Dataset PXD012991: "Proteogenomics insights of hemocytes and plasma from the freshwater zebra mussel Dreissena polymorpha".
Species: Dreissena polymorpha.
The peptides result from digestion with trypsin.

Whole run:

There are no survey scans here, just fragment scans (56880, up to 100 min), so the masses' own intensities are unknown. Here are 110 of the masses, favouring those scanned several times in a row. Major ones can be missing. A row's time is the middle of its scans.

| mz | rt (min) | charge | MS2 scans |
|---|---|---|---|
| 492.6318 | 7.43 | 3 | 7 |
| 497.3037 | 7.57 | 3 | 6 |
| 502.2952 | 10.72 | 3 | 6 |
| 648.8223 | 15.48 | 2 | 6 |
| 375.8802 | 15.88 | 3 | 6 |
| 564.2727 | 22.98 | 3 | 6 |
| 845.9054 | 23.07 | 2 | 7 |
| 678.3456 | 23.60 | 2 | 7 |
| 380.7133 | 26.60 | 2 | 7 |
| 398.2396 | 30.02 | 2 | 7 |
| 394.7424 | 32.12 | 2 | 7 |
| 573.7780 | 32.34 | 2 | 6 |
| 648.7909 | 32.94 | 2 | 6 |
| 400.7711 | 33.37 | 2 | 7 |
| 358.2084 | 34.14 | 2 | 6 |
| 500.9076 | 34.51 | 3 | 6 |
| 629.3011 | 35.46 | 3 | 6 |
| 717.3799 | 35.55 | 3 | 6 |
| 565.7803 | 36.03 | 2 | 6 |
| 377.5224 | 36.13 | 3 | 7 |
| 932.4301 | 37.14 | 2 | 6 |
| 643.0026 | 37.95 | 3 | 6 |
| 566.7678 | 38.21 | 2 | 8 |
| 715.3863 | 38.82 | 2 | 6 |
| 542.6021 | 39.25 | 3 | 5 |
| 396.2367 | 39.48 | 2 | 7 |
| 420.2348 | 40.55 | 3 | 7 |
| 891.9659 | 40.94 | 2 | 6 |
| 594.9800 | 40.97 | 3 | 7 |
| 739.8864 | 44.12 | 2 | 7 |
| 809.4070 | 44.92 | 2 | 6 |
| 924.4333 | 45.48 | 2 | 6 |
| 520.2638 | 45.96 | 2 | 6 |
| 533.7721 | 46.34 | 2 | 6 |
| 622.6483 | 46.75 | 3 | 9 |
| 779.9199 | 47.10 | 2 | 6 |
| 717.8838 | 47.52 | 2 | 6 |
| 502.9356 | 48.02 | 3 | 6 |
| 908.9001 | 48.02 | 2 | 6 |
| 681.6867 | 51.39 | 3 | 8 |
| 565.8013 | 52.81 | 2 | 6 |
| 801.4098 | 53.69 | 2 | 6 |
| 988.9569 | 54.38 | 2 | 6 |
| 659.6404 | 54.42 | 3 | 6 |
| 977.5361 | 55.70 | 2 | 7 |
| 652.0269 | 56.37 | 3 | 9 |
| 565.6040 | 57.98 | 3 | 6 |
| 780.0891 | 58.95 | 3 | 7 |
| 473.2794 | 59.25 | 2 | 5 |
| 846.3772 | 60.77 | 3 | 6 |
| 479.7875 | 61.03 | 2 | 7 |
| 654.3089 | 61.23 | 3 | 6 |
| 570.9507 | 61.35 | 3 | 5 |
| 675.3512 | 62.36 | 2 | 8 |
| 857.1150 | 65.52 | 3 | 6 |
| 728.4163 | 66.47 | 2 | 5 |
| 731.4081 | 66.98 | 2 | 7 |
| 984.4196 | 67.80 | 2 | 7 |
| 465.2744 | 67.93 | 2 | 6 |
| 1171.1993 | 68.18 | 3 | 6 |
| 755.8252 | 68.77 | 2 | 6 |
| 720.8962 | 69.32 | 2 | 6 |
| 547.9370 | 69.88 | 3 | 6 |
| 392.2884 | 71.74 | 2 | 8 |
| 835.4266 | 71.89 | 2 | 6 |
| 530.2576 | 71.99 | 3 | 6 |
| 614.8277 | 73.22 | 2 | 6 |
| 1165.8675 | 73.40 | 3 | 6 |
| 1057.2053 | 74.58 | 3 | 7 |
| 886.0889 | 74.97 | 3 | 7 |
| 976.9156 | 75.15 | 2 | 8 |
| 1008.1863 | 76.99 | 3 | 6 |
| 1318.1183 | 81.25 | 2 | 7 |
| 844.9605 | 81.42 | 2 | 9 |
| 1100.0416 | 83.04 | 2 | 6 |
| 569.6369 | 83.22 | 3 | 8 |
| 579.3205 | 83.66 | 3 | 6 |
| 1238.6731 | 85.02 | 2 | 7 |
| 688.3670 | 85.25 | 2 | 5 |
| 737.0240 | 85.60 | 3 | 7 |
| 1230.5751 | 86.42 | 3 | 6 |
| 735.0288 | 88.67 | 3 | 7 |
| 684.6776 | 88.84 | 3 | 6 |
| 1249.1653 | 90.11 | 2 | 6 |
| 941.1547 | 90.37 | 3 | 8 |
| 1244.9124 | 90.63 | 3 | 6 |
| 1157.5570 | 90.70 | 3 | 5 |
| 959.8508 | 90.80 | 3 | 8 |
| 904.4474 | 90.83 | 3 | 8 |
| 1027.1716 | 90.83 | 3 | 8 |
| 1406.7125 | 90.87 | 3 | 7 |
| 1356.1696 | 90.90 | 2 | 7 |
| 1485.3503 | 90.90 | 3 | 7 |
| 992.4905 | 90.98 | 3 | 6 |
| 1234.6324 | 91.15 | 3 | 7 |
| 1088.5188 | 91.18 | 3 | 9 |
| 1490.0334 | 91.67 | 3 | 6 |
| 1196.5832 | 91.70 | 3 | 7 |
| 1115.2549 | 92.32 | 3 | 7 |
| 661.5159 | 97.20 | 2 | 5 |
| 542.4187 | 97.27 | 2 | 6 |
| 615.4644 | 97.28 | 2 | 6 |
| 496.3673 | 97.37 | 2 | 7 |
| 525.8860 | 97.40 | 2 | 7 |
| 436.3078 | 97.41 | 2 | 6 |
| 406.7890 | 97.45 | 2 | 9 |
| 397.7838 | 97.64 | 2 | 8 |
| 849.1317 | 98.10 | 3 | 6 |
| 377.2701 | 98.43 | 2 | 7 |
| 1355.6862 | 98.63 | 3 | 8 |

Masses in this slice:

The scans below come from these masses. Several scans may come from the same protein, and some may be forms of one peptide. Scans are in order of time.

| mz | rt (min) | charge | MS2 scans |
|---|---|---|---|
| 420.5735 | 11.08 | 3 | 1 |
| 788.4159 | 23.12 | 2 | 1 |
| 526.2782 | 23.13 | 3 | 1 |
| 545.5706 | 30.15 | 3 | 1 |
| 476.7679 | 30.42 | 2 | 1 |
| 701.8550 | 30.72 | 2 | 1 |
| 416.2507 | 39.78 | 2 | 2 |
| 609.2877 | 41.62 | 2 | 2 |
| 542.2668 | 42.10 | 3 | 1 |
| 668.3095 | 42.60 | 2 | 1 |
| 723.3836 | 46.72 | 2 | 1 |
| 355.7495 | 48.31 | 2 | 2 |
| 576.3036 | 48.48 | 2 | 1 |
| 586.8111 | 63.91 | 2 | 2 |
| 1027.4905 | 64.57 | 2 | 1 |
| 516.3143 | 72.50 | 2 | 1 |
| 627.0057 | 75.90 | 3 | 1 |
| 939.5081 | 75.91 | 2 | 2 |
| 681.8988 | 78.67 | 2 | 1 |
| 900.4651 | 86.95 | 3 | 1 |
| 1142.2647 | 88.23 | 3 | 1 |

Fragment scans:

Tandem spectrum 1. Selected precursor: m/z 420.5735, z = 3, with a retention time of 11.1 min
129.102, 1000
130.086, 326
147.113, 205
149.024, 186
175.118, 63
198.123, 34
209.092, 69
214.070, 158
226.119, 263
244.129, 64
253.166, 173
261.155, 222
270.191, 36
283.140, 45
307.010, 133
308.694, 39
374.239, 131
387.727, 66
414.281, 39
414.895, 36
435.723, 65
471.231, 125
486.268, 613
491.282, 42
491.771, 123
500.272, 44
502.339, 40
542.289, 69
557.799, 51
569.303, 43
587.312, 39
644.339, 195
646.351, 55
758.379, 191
Call: LRTDTGNKINK (0.99)
Protein: Secreted protein (DPMN_060405, A0A9D4C560)
What each peak is: 129.10: y1-H2O, 130.09: y1-NH3, 147.11: y1, 244.13: y2-NH3, 253.17: b2-NH3, 261.16: y2, 270.19: b2, 308.69: y5++, 374.24: y3, 387.73: y7++, 414.90: parent-NH3+++, 486.27: b4, 491.28: b9-H2O++, 491.77: b9-NH3++, 502.34: y4, 569.30: b5-H2O, 587.31: b5, 644.34: b6, 758.38: b7

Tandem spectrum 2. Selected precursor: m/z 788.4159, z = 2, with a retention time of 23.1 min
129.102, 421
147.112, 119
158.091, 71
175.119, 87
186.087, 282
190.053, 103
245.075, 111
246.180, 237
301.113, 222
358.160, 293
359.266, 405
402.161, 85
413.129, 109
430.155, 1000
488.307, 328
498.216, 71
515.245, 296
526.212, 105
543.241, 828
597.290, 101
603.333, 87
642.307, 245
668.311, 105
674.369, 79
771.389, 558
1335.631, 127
Call: unassigned

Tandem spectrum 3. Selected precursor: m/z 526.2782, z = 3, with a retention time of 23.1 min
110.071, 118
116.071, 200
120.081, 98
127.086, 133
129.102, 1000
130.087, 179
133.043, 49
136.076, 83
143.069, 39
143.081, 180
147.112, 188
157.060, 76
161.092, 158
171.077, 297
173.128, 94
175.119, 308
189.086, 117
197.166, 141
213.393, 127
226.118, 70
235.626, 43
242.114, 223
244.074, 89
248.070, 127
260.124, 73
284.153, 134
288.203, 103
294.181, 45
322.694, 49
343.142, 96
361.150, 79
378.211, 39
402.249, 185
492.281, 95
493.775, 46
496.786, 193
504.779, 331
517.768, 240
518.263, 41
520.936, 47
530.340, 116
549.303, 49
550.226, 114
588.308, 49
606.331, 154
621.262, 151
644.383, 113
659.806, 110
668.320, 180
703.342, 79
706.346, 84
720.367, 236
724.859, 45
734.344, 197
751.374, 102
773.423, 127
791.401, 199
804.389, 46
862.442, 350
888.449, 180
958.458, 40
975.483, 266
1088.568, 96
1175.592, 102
Call: none found

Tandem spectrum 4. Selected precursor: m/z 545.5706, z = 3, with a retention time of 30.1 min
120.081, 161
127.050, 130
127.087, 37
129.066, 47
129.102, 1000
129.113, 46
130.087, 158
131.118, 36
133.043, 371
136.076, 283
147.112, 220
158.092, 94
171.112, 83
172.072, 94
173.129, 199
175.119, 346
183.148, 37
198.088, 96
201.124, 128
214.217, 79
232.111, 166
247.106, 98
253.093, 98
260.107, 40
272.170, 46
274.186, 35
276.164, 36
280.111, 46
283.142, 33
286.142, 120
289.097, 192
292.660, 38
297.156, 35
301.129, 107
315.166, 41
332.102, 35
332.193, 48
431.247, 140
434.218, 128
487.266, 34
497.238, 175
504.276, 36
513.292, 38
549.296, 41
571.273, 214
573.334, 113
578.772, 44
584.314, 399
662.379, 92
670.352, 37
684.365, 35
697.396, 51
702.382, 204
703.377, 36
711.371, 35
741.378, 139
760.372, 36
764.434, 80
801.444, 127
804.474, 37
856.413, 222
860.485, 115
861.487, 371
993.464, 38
Call: GNC[Carbamidomethyl]FYHDAVHC[Carbamidomethyl]VR (0.99)
Protein: Uncharacterized protein (DPMN_104686, A0A9D4HDK9)
What each peak is: 120.08: immonium F, 129.11: immonium R, 133.04: immonium C(cam), 136.08: immonium Y, 158.09: y1-NH3, 172.07: b2, 175.12: y1, 274.19: y2, 286.14: y4++, 332.10: b3, 434.22: y3, 497.24: y8++, 571.27: y4, 578.77: y9++, 670.35: y5, 741.38: y6, 856.41: y7, 993.46: y8

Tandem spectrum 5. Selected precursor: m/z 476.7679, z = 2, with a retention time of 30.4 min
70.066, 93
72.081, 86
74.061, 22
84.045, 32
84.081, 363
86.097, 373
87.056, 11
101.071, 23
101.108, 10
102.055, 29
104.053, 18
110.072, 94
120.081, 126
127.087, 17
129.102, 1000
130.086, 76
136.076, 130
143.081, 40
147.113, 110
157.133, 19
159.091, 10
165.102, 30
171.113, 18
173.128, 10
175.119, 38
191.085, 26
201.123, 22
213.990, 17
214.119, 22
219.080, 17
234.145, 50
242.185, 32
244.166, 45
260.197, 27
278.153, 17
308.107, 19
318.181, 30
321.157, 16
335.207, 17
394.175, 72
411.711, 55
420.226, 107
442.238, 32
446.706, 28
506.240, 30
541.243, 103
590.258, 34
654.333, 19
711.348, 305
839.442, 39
Call: IKGIFC[Carbamidomethyl]SK (0.99)
Protein: Secreted protein (DPMN_060405, A0A9D4C560)
What each peak is: 84.08: immonium K-NH3, 86.10: immonium L/I, 101.11: immonium K, 120.08: immonium F, 129.10: y1-H2O, 130.09: y1-NH3, 147.11: y1, 234.15: y2, 242.19: b2, 318.18: int. GIF, 394.18: y3, 411.71: y7-NH3++, 420.23: y7++, 541.24: y4, 654.33: y5, 711.35: y6, 839.44: y7

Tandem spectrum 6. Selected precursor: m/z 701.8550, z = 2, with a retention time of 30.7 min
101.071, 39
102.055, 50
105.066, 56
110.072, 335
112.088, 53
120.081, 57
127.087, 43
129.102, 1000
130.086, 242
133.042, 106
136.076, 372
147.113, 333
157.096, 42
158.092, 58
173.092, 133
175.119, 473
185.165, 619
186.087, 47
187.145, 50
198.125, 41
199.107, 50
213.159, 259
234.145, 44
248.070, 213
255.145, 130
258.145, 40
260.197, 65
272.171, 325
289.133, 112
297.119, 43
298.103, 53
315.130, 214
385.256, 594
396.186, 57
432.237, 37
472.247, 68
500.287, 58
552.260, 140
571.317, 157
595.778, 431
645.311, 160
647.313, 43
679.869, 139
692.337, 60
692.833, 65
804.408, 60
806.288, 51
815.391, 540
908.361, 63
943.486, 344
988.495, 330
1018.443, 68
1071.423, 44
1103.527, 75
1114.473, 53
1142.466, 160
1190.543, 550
Call: LVSC[Carbamidomethyl]KDEADIPR (0.99)
Protein: STING ligand-binding domain-containing protein (DPMN_132243, A0A9D4FTH1)
What each peak is: 102.06: immonium E, 112.09: immonium R-NH3, 133.04: immonium C(cam), 158.09: y1-NH3, 175.12: y1, 185.17: a2, 213.16: b2, 248.07: int. SC[Carbamidomethyl], 255.15: y2-NH3, 272.17: y2, 289.13: int. C[Carbamidomethyl]K, 385.26: y3, 472.25: y8++, 500.29: y4, 552.26: y9++, 571.32: y5, 595.78: y10++, 645.31: y11++, 815.39: y7, 943.49: y8, 1018.44: b9, 1103.53: y9, 1190.54: y10

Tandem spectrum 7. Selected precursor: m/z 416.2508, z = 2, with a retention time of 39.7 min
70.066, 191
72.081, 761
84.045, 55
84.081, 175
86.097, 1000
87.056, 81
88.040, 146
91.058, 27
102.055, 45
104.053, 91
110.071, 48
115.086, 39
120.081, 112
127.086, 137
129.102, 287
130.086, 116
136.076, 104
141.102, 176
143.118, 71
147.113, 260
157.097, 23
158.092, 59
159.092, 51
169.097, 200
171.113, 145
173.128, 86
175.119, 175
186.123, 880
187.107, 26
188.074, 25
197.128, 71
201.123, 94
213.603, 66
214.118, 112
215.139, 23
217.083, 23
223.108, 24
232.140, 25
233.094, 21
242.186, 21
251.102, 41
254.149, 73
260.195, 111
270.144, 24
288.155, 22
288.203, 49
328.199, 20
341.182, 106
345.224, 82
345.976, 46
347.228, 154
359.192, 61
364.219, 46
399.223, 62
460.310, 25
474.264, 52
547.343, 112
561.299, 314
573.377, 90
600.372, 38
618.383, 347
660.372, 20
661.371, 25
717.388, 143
Call: NVASLSLK (0.95)
Protein: Large ribosomal subunit protein uL10 (DPMN_073037, A0A9D4HDA6)
What each peak is: 72.08: immonium V, 84.08: immonium K-NH3, 86.10: immonium L/I, 87.06: a1, 129.10: y1-H2O, 130.09: y1-NH3, 143.12: int. VA-CO, 147.11: y1, 171.11: int. VA, 173.13: int. SL-CO, 186.12: a2, 201.12: int. SL, 214.12: b2, 242.19: y2-H2O, 260.20: y2, 270.14: int. SLS-H2O, 288.16: int. SLS, 347.23: y3, 359.19: int. ASLS, 460.31: y4, 547.34: y5, 600.37: y6-H2O, 618.38: y6

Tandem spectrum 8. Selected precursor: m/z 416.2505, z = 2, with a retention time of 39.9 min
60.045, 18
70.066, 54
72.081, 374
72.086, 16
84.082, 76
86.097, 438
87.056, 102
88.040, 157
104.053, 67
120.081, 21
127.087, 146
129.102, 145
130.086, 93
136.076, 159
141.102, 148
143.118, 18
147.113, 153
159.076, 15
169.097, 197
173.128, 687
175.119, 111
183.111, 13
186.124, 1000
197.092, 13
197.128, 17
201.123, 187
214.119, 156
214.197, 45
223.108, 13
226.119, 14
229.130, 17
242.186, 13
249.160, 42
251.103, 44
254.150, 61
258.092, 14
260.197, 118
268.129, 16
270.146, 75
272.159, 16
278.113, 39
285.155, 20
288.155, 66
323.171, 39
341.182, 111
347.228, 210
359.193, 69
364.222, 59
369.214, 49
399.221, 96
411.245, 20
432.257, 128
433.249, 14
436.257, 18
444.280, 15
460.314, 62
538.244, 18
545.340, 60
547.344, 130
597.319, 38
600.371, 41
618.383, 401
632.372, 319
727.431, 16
The same precursor as scan 7 and at about the same time. The peaks in common include that scan's b2, y1, y2, y3, y4, y5 and y6.
Call: NVASLSLK (0.95)
Protein: Large ribosomal subunit protein uL10 (DPMN_073037, A0A9D4HDA6)
What each peak is: 60.05: immonium S, 72.08: immonium V, 84.08: immonium K-NH3, 86.10: immonium L/I, 87.06: a1, 129.10: y1-H2O, 130.09: y1-NH3, 147.11: y1, 159.08: int. AS, 173.13: int. SL-CO, 183.11: int. SL-H2O, 186.12: a2, 197.09: b2-NH3, 201.12: int. SL, 214.12: b2, 242.19: y2-H2O, 254.15: int. ASL-H2O, 260.20: y2, 268.13: b3-NH3, 270.15: int. SLS-H2O, 272.16: int. ASL, 285.16: b3, 288.16: int. SLS, 347.23: y3, 359.19: int. ASLS, 460.31: y4, 547.34: y5, 600.37: y6-H2O, 618.38: y6

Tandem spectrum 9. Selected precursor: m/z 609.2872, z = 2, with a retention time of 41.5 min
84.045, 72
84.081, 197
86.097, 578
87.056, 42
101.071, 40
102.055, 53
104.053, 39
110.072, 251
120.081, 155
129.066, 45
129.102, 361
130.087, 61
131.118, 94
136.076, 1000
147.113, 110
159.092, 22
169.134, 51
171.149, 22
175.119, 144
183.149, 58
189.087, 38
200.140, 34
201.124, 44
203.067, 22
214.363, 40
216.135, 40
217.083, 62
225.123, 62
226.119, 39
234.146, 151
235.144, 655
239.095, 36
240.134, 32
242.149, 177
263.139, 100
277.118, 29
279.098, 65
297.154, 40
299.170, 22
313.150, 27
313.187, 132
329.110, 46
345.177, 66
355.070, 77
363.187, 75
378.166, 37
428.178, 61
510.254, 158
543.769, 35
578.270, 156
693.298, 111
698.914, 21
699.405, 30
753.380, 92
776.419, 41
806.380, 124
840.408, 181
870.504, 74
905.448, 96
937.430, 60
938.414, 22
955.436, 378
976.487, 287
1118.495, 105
Call: VYDSGSVFESK (0.99)
Protein: Large ribosomal subunit protein uL10 (DPMN_073037, A0A9D4HDA6)
What each peak is: 84.05: immonium E-H2O, 84.08: immonium K-NH3, 102.06: immonium E, 120.08: immonium F, 129.10: y1-H2O, 130.09: y1-NH3, 136.08: immonium Y, 147.11: y1, 189.09: int. ES-CO, 203.07: int. DS, 216.14: y2-H2O, 217.08: int. ES, 234.15: y2, 235.14: a2, 263.14: b2, 277.12: int. FE, 279.10: int. YD, 345.18: y3-H2O, 363.19: y3, 378.17: b3, 510.25: y4, 753.38: y7, 840.41: y8, 937.43: y9-H2O, 938.41: y9-NH3, 955.44: y9, 1118.50: y10

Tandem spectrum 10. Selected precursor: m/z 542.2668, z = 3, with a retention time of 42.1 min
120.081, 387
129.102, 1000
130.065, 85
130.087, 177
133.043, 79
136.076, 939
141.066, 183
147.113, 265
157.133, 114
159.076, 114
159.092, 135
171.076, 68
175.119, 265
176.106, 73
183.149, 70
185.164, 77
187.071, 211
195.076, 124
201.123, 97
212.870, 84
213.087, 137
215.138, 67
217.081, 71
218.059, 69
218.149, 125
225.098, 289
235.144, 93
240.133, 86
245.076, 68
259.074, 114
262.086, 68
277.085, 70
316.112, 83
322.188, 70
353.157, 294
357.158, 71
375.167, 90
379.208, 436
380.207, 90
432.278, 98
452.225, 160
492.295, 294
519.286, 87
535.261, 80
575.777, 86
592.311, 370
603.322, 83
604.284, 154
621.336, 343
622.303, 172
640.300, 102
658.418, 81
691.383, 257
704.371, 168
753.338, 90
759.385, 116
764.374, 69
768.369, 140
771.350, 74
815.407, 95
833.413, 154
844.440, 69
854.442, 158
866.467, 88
Call: SHQVTSMYVC[Carbamidomethyl]TLAK (0.99)
Protein: Secreted protein (DPMN_060405, A0A9D4C560)
What each peak is: 129.10: y1-H2O, 130.09: y1-NH3, 133.04: immonium C(cam), 136.08: immonium Y, 147.11: y1, 201.12: y2-NH3, 218.15: y2, 225.10: b2, 353.16: b3, 357.16: int. C[Carbamidomethyl]TL-H2O, 375.17: int. C[Carbamidomethyl]TL, 432.28: y4, 452.23: b4, 535.26: b5-H2O, 592.31: y5, 640.30: b6, 691.38: y6, 753.34: b7-H2O, 771.35: b7, 854.44: y7

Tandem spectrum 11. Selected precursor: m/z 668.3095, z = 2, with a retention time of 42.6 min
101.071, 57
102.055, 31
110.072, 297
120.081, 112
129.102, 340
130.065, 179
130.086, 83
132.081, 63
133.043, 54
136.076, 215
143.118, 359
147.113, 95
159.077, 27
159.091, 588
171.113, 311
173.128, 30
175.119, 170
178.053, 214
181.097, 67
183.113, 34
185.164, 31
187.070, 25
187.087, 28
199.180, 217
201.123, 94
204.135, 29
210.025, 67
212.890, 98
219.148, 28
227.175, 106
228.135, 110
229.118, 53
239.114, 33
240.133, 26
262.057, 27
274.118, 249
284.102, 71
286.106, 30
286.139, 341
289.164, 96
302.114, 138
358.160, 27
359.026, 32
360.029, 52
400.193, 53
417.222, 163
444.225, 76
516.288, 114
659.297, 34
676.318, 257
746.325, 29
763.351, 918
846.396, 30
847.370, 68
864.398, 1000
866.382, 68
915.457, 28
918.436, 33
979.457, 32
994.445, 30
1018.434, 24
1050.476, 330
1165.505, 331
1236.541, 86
Call: VADWTSC[Carbamidomethyl]VQNR (0.99)
Protein: Secreted protein (DPMN_060405, A0A9D4C560)
What each peak is: 101.07: immonium Q, 133.04: immonium C(cam), 143.12: a2, 159.08: int. AD-CO, 159.09: immonium W, 171.11: b2, 175.12: y1, 187.07: int. AD, 228.14: int. VQ, 274.12: int. DW-CO, 286.14: b3, 289.16: y2, 302.11: int. DW, 400.19: y3-NH3, 417.22: y3, 516.29: y4, 659.30: parent-H2O++, 676.32: y5, 746.33: y6-NH3, 763.35: y6, 846.40: y7-H2O, 847.37: y7-NH3, 864.40: y7, 1050.48: y8, 1165.51: y9, 1236.54: y10

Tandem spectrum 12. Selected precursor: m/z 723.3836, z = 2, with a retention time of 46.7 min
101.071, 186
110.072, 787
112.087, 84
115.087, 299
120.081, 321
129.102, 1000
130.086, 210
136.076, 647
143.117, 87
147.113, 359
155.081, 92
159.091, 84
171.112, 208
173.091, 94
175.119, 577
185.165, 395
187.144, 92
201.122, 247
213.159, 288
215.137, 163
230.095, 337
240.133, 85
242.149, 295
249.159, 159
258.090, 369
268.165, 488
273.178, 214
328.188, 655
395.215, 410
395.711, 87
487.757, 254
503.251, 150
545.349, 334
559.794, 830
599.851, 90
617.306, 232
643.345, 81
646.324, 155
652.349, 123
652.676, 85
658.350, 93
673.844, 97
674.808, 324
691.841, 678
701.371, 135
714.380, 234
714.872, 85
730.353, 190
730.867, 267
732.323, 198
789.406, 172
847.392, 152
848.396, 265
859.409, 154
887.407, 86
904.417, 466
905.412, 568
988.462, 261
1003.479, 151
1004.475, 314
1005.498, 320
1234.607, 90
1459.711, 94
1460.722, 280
Call: VLDITDEDIRTR (0.99)
Protein: Large ribosomal subunit protein uL10 (DPMN_073037, A0A9D4HDA6)
What each peak is: 112.09: immonium R-NH3, 175.12: y1, 185.17: a2, 213.16: b2, 328.19: b3, 395.22: y6++, 503.25: y8++, 545.35: y4, 559.79: y9++, 617.31: y10++, 643.35: y5-NH3, 673.84: y11++, 714.38: parent-H2O++, 714.87: parent-NH3++, 789.41: y6, 887.41: y7-NH3, 988.46: y8-NH3, 1005.50: y8

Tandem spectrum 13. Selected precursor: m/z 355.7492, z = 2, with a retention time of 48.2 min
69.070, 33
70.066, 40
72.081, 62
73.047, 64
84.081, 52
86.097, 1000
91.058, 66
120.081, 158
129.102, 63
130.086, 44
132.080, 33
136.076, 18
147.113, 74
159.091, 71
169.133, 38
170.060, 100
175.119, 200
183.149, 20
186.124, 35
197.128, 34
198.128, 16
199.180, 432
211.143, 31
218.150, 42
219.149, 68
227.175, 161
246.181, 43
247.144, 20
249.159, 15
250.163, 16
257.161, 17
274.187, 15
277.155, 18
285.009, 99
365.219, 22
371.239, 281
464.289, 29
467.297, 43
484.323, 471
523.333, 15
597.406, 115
Call: unidentified

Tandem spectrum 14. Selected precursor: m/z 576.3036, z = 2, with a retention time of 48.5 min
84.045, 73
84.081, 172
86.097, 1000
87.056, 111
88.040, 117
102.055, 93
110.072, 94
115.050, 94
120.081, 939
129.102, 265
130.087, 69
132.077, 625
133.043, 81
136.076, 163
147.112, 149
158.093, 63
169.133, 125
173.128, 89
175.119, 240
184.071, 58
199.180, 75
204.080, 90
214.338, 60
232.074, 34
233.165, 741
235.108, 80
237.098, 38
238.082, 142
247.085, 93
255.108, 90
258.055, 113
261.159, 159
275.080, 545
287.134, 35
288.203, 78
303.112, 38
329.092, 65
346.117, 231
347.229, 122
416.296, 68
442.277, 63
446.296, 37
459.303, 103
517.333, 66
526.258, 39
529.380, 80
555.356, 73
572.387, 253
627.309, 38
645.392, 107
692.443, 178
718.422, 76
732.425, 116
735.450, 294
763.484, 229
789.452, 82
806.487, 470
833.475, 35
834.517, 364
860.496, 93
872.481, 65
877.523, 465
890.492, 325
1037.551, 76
Call: none found

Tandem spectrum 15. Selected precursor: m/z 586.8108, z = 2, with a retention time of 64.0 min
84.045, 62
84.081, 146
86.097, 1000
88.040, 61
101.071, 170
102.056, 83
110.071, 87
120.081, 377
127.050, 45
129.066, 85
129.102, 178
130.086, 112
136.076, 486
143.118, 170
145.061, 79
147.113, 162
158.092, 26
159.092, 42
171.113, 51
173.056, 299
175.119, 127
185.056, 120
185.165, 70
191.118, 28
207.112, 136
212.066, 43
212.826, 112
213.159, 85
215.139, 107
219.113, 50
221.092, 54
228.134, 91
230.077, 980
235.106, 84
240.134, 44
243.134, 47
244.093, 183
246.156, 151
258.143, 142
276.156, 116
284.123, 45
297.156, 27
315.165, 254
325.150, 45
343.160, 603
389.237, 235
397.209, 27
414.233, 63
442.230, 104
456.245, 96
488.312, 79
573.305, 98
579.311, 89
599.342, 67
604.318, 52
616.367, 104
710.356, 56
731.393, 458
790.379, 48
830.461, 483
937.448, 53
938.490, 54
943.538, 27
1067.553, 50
Call: DGGLVDQVLEK (0.99)
Protein: Transmembrane protein 192 (DPMN_075585, A0A9D4BMM9)
What each peak is: 84.05: immonium E-H2O, 84.08: immonium K-NH3, 86.10: immonium L/I, 88.04: a1, 101.07: immonium Q, 102.06: immonium E, 129.10: y1-H2O, 130.09: y1-NH3, 143.12: int. GL-CO, 145.06: a2, 147.11: y1, 171.11: int. GL, 173.06: b2, 185.17: int. LV-CO, 212.07: b3-H2O, 213.16: int. LV, 215.14: int. LE-CO, 228.13: int. QV, 230.08: b3, 243.13: int. LE, 244.09: int. DQ, 258.14: y2-H2O, 276.16: y2, 315.17: a4, 325.15: b4-H2O, 343.16: b4, 389.24: y3, 414.23: a5, 442.23: b5, 456.25: int. LVDQ, 488.31: y4, 599.34: y5-NH3, 616.37: y5, 731.39: y6, 830.46: y7, 943.54: y8

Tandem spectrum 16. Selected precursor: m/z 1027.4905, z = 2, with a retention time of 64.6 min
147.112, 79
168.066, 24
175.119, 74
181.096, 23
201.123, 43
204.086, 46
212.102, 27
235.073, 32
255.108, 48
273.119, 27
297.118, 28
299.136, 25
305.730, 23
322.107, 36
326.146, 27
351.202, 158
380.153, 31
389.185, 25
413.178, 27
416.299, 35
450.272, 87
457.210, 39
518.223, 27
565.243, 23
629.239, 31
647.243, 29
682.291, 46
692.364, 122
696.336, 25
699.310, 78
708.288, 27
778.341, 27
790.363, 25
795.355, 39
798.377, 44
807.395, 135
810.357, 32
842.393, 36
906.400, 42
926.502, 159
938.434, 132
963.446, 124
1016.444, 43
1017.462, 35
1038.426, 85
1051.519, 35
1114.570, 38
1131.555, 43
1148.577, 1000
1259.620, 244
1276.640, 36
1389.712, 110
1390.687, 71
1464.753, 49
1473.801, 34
Call: AGGSASSM[Oxidation]LQPLMDNQVGFK (0.99)
Protein: Proteasome subunit beta (DPMN_080736, A0A9D3YVR2)
What each peak is: 147.11: y1, 235.07: int. SM[Oxidation], 255.11: b4-H2O, 273.12: b4, 322.11: int. SSM[Oxidation], 326.15: b5-H2O, 351.20: y3, 389.19: int. M[Oxidation]LQ, 413.18: b6-H2O, 450.27: y4, 457.21: int. PLMD, 518.22: b7, 647.24: b8-H2O, 692.36: y6, 699.31: int. PLMDNQ, 778.34: b9, 790.36: y7-NH3, 807.40: y7, 842.39: b10-CH4SO, 906.40: b10, 938.43: y8, 963.45: y18++, 1051.52: y9, 1131.56: y10-NH3, 1148.58: y10, 1259.62: y11-NH3, 1276.64: y11, 1389.71: y12

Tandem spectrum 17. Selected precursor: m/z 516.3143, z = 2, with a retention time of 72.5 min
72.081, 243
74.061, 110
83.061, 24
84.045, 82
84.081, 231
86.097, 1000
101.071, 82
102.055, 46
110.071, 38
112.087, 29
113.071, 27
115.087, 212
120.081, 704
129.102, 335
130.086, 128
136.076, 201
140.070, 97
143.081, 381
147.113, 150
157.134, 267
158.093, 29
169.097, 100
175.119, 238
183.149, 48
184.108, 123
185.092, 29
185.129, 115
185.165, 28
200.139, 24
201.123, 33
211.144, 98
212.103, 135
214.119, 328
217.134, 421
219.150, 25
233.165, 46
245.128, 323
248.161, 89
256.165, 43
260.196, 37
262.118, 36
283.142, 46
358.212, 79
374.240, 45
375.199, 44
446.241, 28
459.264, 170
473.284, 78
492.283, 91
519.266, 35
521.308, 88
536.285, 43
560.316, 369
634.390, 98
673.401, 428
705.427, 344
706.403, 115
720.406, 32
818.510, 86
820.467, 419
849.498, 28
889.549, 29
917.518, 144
Call: AAAIALFNLK (0.99)
Protein: MIOS-like alpha-solenoid domain-containing protein (DPMN_149563, A0A9D4FBK6)
What each peak is: 84.08: immonium K-NH3, 86.10: immonium L/I, 115.09: a2, 120.08: immonium F, 129.10: y1-H2O, 130.09: y1-NH3, 143.08: b2, 147.11: y1, 214.12: b3, 256.17: int. AAI, 260.20: y2, 374.24: y3, 375.20: int. LFN, 446.24: int. ALFN, 521.31: y4, 634.39: y5, 705.43: y6, 818.51: y7, 889.55: y8
Probable second peptide in the scan: IPFLSALNR (2+, m/z 515.81): 175.12: y1, 211.14: b2, 358.21: b3, 473.28: y4, 560.32: y5, 673.40: y6, 820.47: y7, 917.52: y8

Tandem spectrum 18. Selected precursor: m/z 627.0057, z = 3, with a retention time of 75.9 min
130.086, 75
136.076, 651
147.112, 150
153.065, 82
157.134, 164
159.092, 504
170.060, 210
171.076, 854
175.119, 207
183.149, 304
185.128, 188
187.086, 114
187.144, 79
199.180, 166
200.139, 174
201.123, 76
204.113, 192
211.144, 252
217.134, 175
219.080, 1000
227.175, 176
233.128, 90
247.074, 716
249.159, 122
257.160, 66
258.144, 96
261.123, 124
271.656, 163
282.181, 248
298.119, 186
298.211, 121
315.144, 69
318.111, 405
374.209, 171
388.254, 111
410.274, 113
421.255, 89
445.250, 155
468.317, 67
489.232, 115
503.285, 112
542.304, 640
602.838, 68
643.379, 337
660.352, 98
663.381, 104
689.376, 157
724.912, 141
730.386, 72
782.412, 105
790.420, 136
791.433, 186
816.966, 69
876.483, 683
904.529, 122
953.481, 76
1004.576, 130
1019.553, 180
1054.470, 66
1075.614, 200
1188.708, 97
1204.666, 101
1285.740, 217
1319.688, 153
Call: LLAIAVQ[Deamidated]TDYTFPAAQR (0.60) / LLAIAVQTDYTFPAAQR picked at isotope +1 (0.30)
Either deamidation, or the instrument picked a heavier isotope.
Protein: Large ribosomal subunit protein uL10 (DPMN_073037, A0A9D4HDA6)
What each peak is for the first candidate: 136.08: immonium Y, 175.12: y1, 199.18: a2, 227.18: b2, 271.66: y5++, 298.21: b3, 374.21: y3, 445.25: y4, 542.30: y5, 689.38: y6, 790.42: y7, 953.48: y8, 1319.69: b12-H2O

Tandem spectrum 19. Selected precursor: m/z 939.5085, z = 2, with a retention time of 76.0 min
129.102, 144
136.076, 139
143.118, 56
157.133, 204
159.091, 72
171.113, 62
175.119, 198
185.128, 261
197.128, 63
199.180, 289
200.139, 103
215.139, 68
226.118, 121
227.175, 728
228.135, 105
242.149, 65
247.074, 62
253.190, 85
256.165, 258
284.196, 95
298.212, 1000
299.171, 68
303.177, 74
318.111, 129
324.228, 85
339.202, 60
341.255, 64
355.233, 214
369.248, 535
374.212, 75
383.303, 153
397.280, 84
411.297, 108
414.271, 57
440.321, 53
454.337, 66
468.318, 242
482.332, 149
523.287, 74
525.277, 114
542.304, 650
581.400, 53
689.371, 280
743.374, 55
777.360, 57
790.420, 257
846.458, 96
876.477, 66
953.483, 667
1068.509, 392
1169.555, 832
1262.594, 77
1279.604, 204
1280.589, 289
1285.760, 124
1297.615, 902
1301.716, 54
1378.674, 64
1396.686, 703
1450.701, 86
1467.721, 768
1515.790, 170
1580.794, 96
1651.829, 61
Call: LLAIAVQTDYTFPAAQR (0.99)
Protein: Large ribosomal subunit protein uL10 (DPMN_073037, A0A9D4HDA6)
What each peak is: 136.08: immonium Y, 143.12: int. AV-CO, 157.13: int. LA-CO, 171.11: int. AV, 175.12: y1, 185.13: int. LA, 199.18: a2, 200.14: int. VQ-CO, 227.18: b2, 228.14: int. VQ, 256.17: int. AIA, 284.20: int. IAV, 298.21: b3, 299.17: int. AVQ, 303.18: y2, 355.23: int. AIAV, 369.25: int. LAIA, 374.21: y3, 383.30: a4, 411.30: b4, 454.34: a5, 482.33: b5, 525.28: y5-NH3, 542.30: y5, 581.40: b6, 689.37: y6, 790.42: y7, 953.48: y8, 1068.51: y9, 1169.56: y10, 1279.60: y11-H2O, 1280.59: y11-NH3, 1297.62: y11, 1378.67: y12-H2O, 1396.69: y12, 1450.70: y13-NH3, 1467.72: y13, 1580.79: y14, 1651.83: y15

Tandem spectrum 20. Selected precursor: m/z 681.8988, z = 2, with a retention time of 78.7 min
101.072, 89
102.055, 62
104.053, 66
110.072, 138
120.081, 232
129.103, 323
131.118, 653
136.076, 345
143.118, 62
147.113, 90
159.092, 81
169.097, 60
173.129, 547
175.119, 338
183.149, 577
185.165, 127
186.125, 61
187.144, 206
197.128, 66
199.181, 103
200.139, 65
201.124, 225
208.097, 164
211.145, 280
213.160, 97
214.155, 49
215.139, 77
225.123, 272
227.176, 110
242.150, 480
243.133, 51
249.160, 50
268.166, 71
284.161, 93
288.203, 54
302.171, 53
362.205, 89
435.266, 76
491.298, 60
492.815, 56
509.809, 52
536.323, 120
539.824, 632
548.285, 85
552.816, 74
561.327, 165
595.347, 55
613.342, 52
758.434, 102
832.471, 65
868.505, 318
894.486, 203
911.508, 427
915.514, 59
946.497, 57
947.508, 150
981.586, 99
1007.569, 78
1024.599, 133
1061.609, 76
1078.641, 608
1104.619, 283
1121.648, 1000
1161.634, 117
Call: not identified

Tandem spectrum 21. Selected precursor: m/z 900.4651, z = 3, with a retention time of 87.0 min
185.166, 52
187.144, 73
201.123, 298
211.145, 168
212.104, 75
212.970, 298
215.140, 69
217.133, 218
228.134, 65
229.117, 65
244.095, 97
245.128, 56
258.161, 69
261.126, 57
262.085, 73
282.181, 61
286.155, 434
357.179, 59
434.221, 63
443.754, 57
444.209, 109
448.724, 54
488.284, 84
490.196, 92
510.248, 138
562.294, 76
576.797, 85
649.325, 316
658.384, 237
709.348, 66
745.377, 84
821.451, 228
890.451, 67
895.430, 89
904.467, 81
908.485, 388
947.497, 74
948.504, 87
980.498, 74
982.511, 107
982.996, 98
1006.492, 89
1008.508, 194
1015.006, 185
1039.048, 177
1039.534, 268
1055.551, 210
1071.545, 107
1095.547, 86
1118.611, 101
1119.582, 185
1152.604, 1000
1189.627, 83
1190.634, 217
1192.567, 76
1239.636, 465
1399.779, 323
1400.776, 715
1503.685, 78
Call: VGASESTLLNM[Oxidation]LDISPFSYGLAIER (0.90)
Protein: Large ribosomal subunit protein uL10 (DPMN_073037, A0A9D4HDA6)
What each peak is: 228.13: b3, 286.16: y2-H2O, 444.21: b5, 488.28: y4, 490.20: int. NM[Oxidation]LD, 658.38: y6, 745.38: b8, 821.45: y7, 908.49: y8, 1055.55: y9, 1119.58: y20-H2O++, 1152.60: y10, 1239.64: y11

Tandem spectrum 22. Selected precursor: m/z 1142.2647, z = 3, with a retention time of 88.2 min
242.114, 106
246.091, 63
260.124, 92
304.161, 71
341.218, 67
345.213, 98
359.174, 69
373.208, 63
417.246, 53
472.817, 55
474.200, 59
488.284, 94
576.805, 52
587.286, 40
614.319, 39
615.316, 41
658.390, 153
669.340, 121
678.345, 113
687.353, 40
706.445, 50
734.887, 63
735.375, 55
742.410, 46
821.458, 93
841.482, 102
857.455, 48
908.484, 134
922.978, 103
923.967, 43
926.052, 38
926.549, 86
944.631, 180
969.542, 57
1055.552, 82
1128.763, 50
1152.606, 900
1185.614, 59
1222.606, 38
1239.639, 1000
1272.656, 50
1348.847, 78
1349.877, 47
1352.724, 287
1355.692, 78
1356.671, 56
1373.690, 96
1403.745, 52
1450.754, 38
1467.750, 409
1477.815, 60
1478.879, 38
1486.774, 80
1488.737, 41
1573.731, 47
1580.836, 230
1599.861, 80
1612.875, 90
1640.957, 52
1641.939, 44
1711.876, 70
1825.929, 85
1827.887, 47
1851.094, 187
Against scan 21, this peptide measures about 725.40 Da heavier. Recurring here: scan 21's y4, y6, y7, y8, y9, y10 and y11.
Call: LINTGDKVGASESTLLNMLDISPFSYGLAIER (0.99)
Protein: Large ribosomal subunit protein uL10 (DPMN_073037, A0A9D4HDA6)
What each peak is: 246.09: int. NM, 304.16: y2, 341.22: b3, 359.17: int. LNM, 417.25: y3, 474.20: int. NMLD, 488.28: y4, 576.81: y10++, 614.32: b6, 658.39: y6, 678.35: b14-H2O++, 687.35: b14++, 734.89: b15-H2O++, 735.38: b15-NH3++, 742.41: b7, 821.46: y7, 841.48: b8, 857.46: b17++, 908.48: y8, 922.98: b18++, 969.54: b10, 1055.55: y9, 1152.61: y10, 1185.61: b12, 1222.61: y11-NH3, 1239.64: y11, 1272.66: b13, 1352.72: y12, 1355.69: b14-H2O, 1356.67: b14-NH3, 1373.69: b14, 1467.75: y13, 1486.77: b15, 1580.84: y14, 1599.86: b16, 1711.88: y15, 1825.93: y16

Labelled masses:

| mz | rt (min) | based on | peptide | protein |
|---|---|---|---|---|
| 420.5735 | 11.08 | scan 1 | LRTDTGNKINK | Secreted protein (A0A9D4C560) |
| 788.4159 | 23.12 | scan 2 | no label | - |
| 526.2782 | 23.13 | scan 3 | no label | - |
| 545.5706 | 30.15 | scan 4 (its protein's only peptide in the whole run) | GNC[Carbamidomethyl]FYHDAVHC[Carbamidomethyl]VR | Uncharacterized protein (A0A9D4HDK9) (rests on one peptide) |
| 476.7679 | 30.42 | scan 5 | IKGIFC[Carbamidomethyl]SK | Secreted protein (A0A9D4C560) |
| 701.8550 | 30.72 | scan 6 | LVSC[Carbamidomethyl]KDEADIPR | STING ligand-binding domain-containing protein (A0A9D4FTH1) |
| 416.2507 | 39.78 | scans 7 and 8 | NVASLSLK | Large ribosomal subunit protein uL10 (A0A9D4HDA6) |
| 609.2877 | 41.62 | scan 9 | VYDSGSVFESK | Large ribosomal subunit protein uL10 (A0A9D4HDA6) |
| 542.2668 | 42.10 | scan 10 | SHQVTSMYVC[Carbamidomethyl]TLAK | Secreted protein (A0A9D4C560) |
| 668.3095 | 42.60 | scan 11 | VADWTSC[Carbamidomethyl]VQNR | Secreted protein (A0A9D4C560) |
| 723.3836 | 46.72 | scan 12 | VLDITDEDIRTR | Large ribosomal subunit protein uL10 (A0A9D4HDA6) |
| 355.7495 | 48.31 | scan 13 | no label | - |
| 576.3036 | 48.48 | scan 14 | no label | - |
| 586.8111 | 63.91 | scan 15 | DGGLVDQVLEK | Transmembrane protein 192 (A0A9D4BMM9) |
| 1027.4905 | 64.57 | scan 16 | AGGSASSM[Oxidation]LQPLMDNQVGFK | Proteasome subunit beta (A0A9D3YVR2) |
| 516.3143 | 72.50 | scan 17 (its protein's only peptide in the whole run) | AAAIALFNLK | MIOS-like alpha-solenoid domain-containing protein (A0A9D4FBK6) (rests on one peptide) |
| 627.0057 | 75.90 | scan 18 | LLAIAVQ[Deamidated]TDYTFPAAQR (uncertain) | Large ribosomal subunit protein uL10 (A0A9D4HDA6) |
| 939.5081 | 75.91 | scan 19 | LLAIAVQTDYTFPAAQR | Large ribosomal subunit protein uL10 (A0A9D4HDA6) |
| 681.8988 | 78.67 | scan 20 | no label | - |
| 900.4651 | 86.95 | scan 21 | VGASESTLLNM[Oxidation]LDISPFSYGLAIER | Large ribosomal subunit protein uL10 (A0A9D4HDA6) |
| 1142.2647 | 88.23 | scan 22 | LINTGDKVGASESTLLNMLDISPFSYGLAIER | Large ribosomal subunit protein uL10 (A0A9D4HDA6) |

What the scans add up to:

- Scans 1, 5, 10 and 11: 4 peptides of Secreted protein (DPMN_060405, A0A9D4C560). These scans cover residues 257-286 and 308-321 of its 446 residues.
- Scans 7, 8, 9, 12, 18, 19, 21 and 22: 6 peptides of Large ribosomal subunit protein uL10 (DPMN_073037, A0A9D4HDA6). These scans cover residues 73-127, 134-141 and 161-177 of its 183 residues.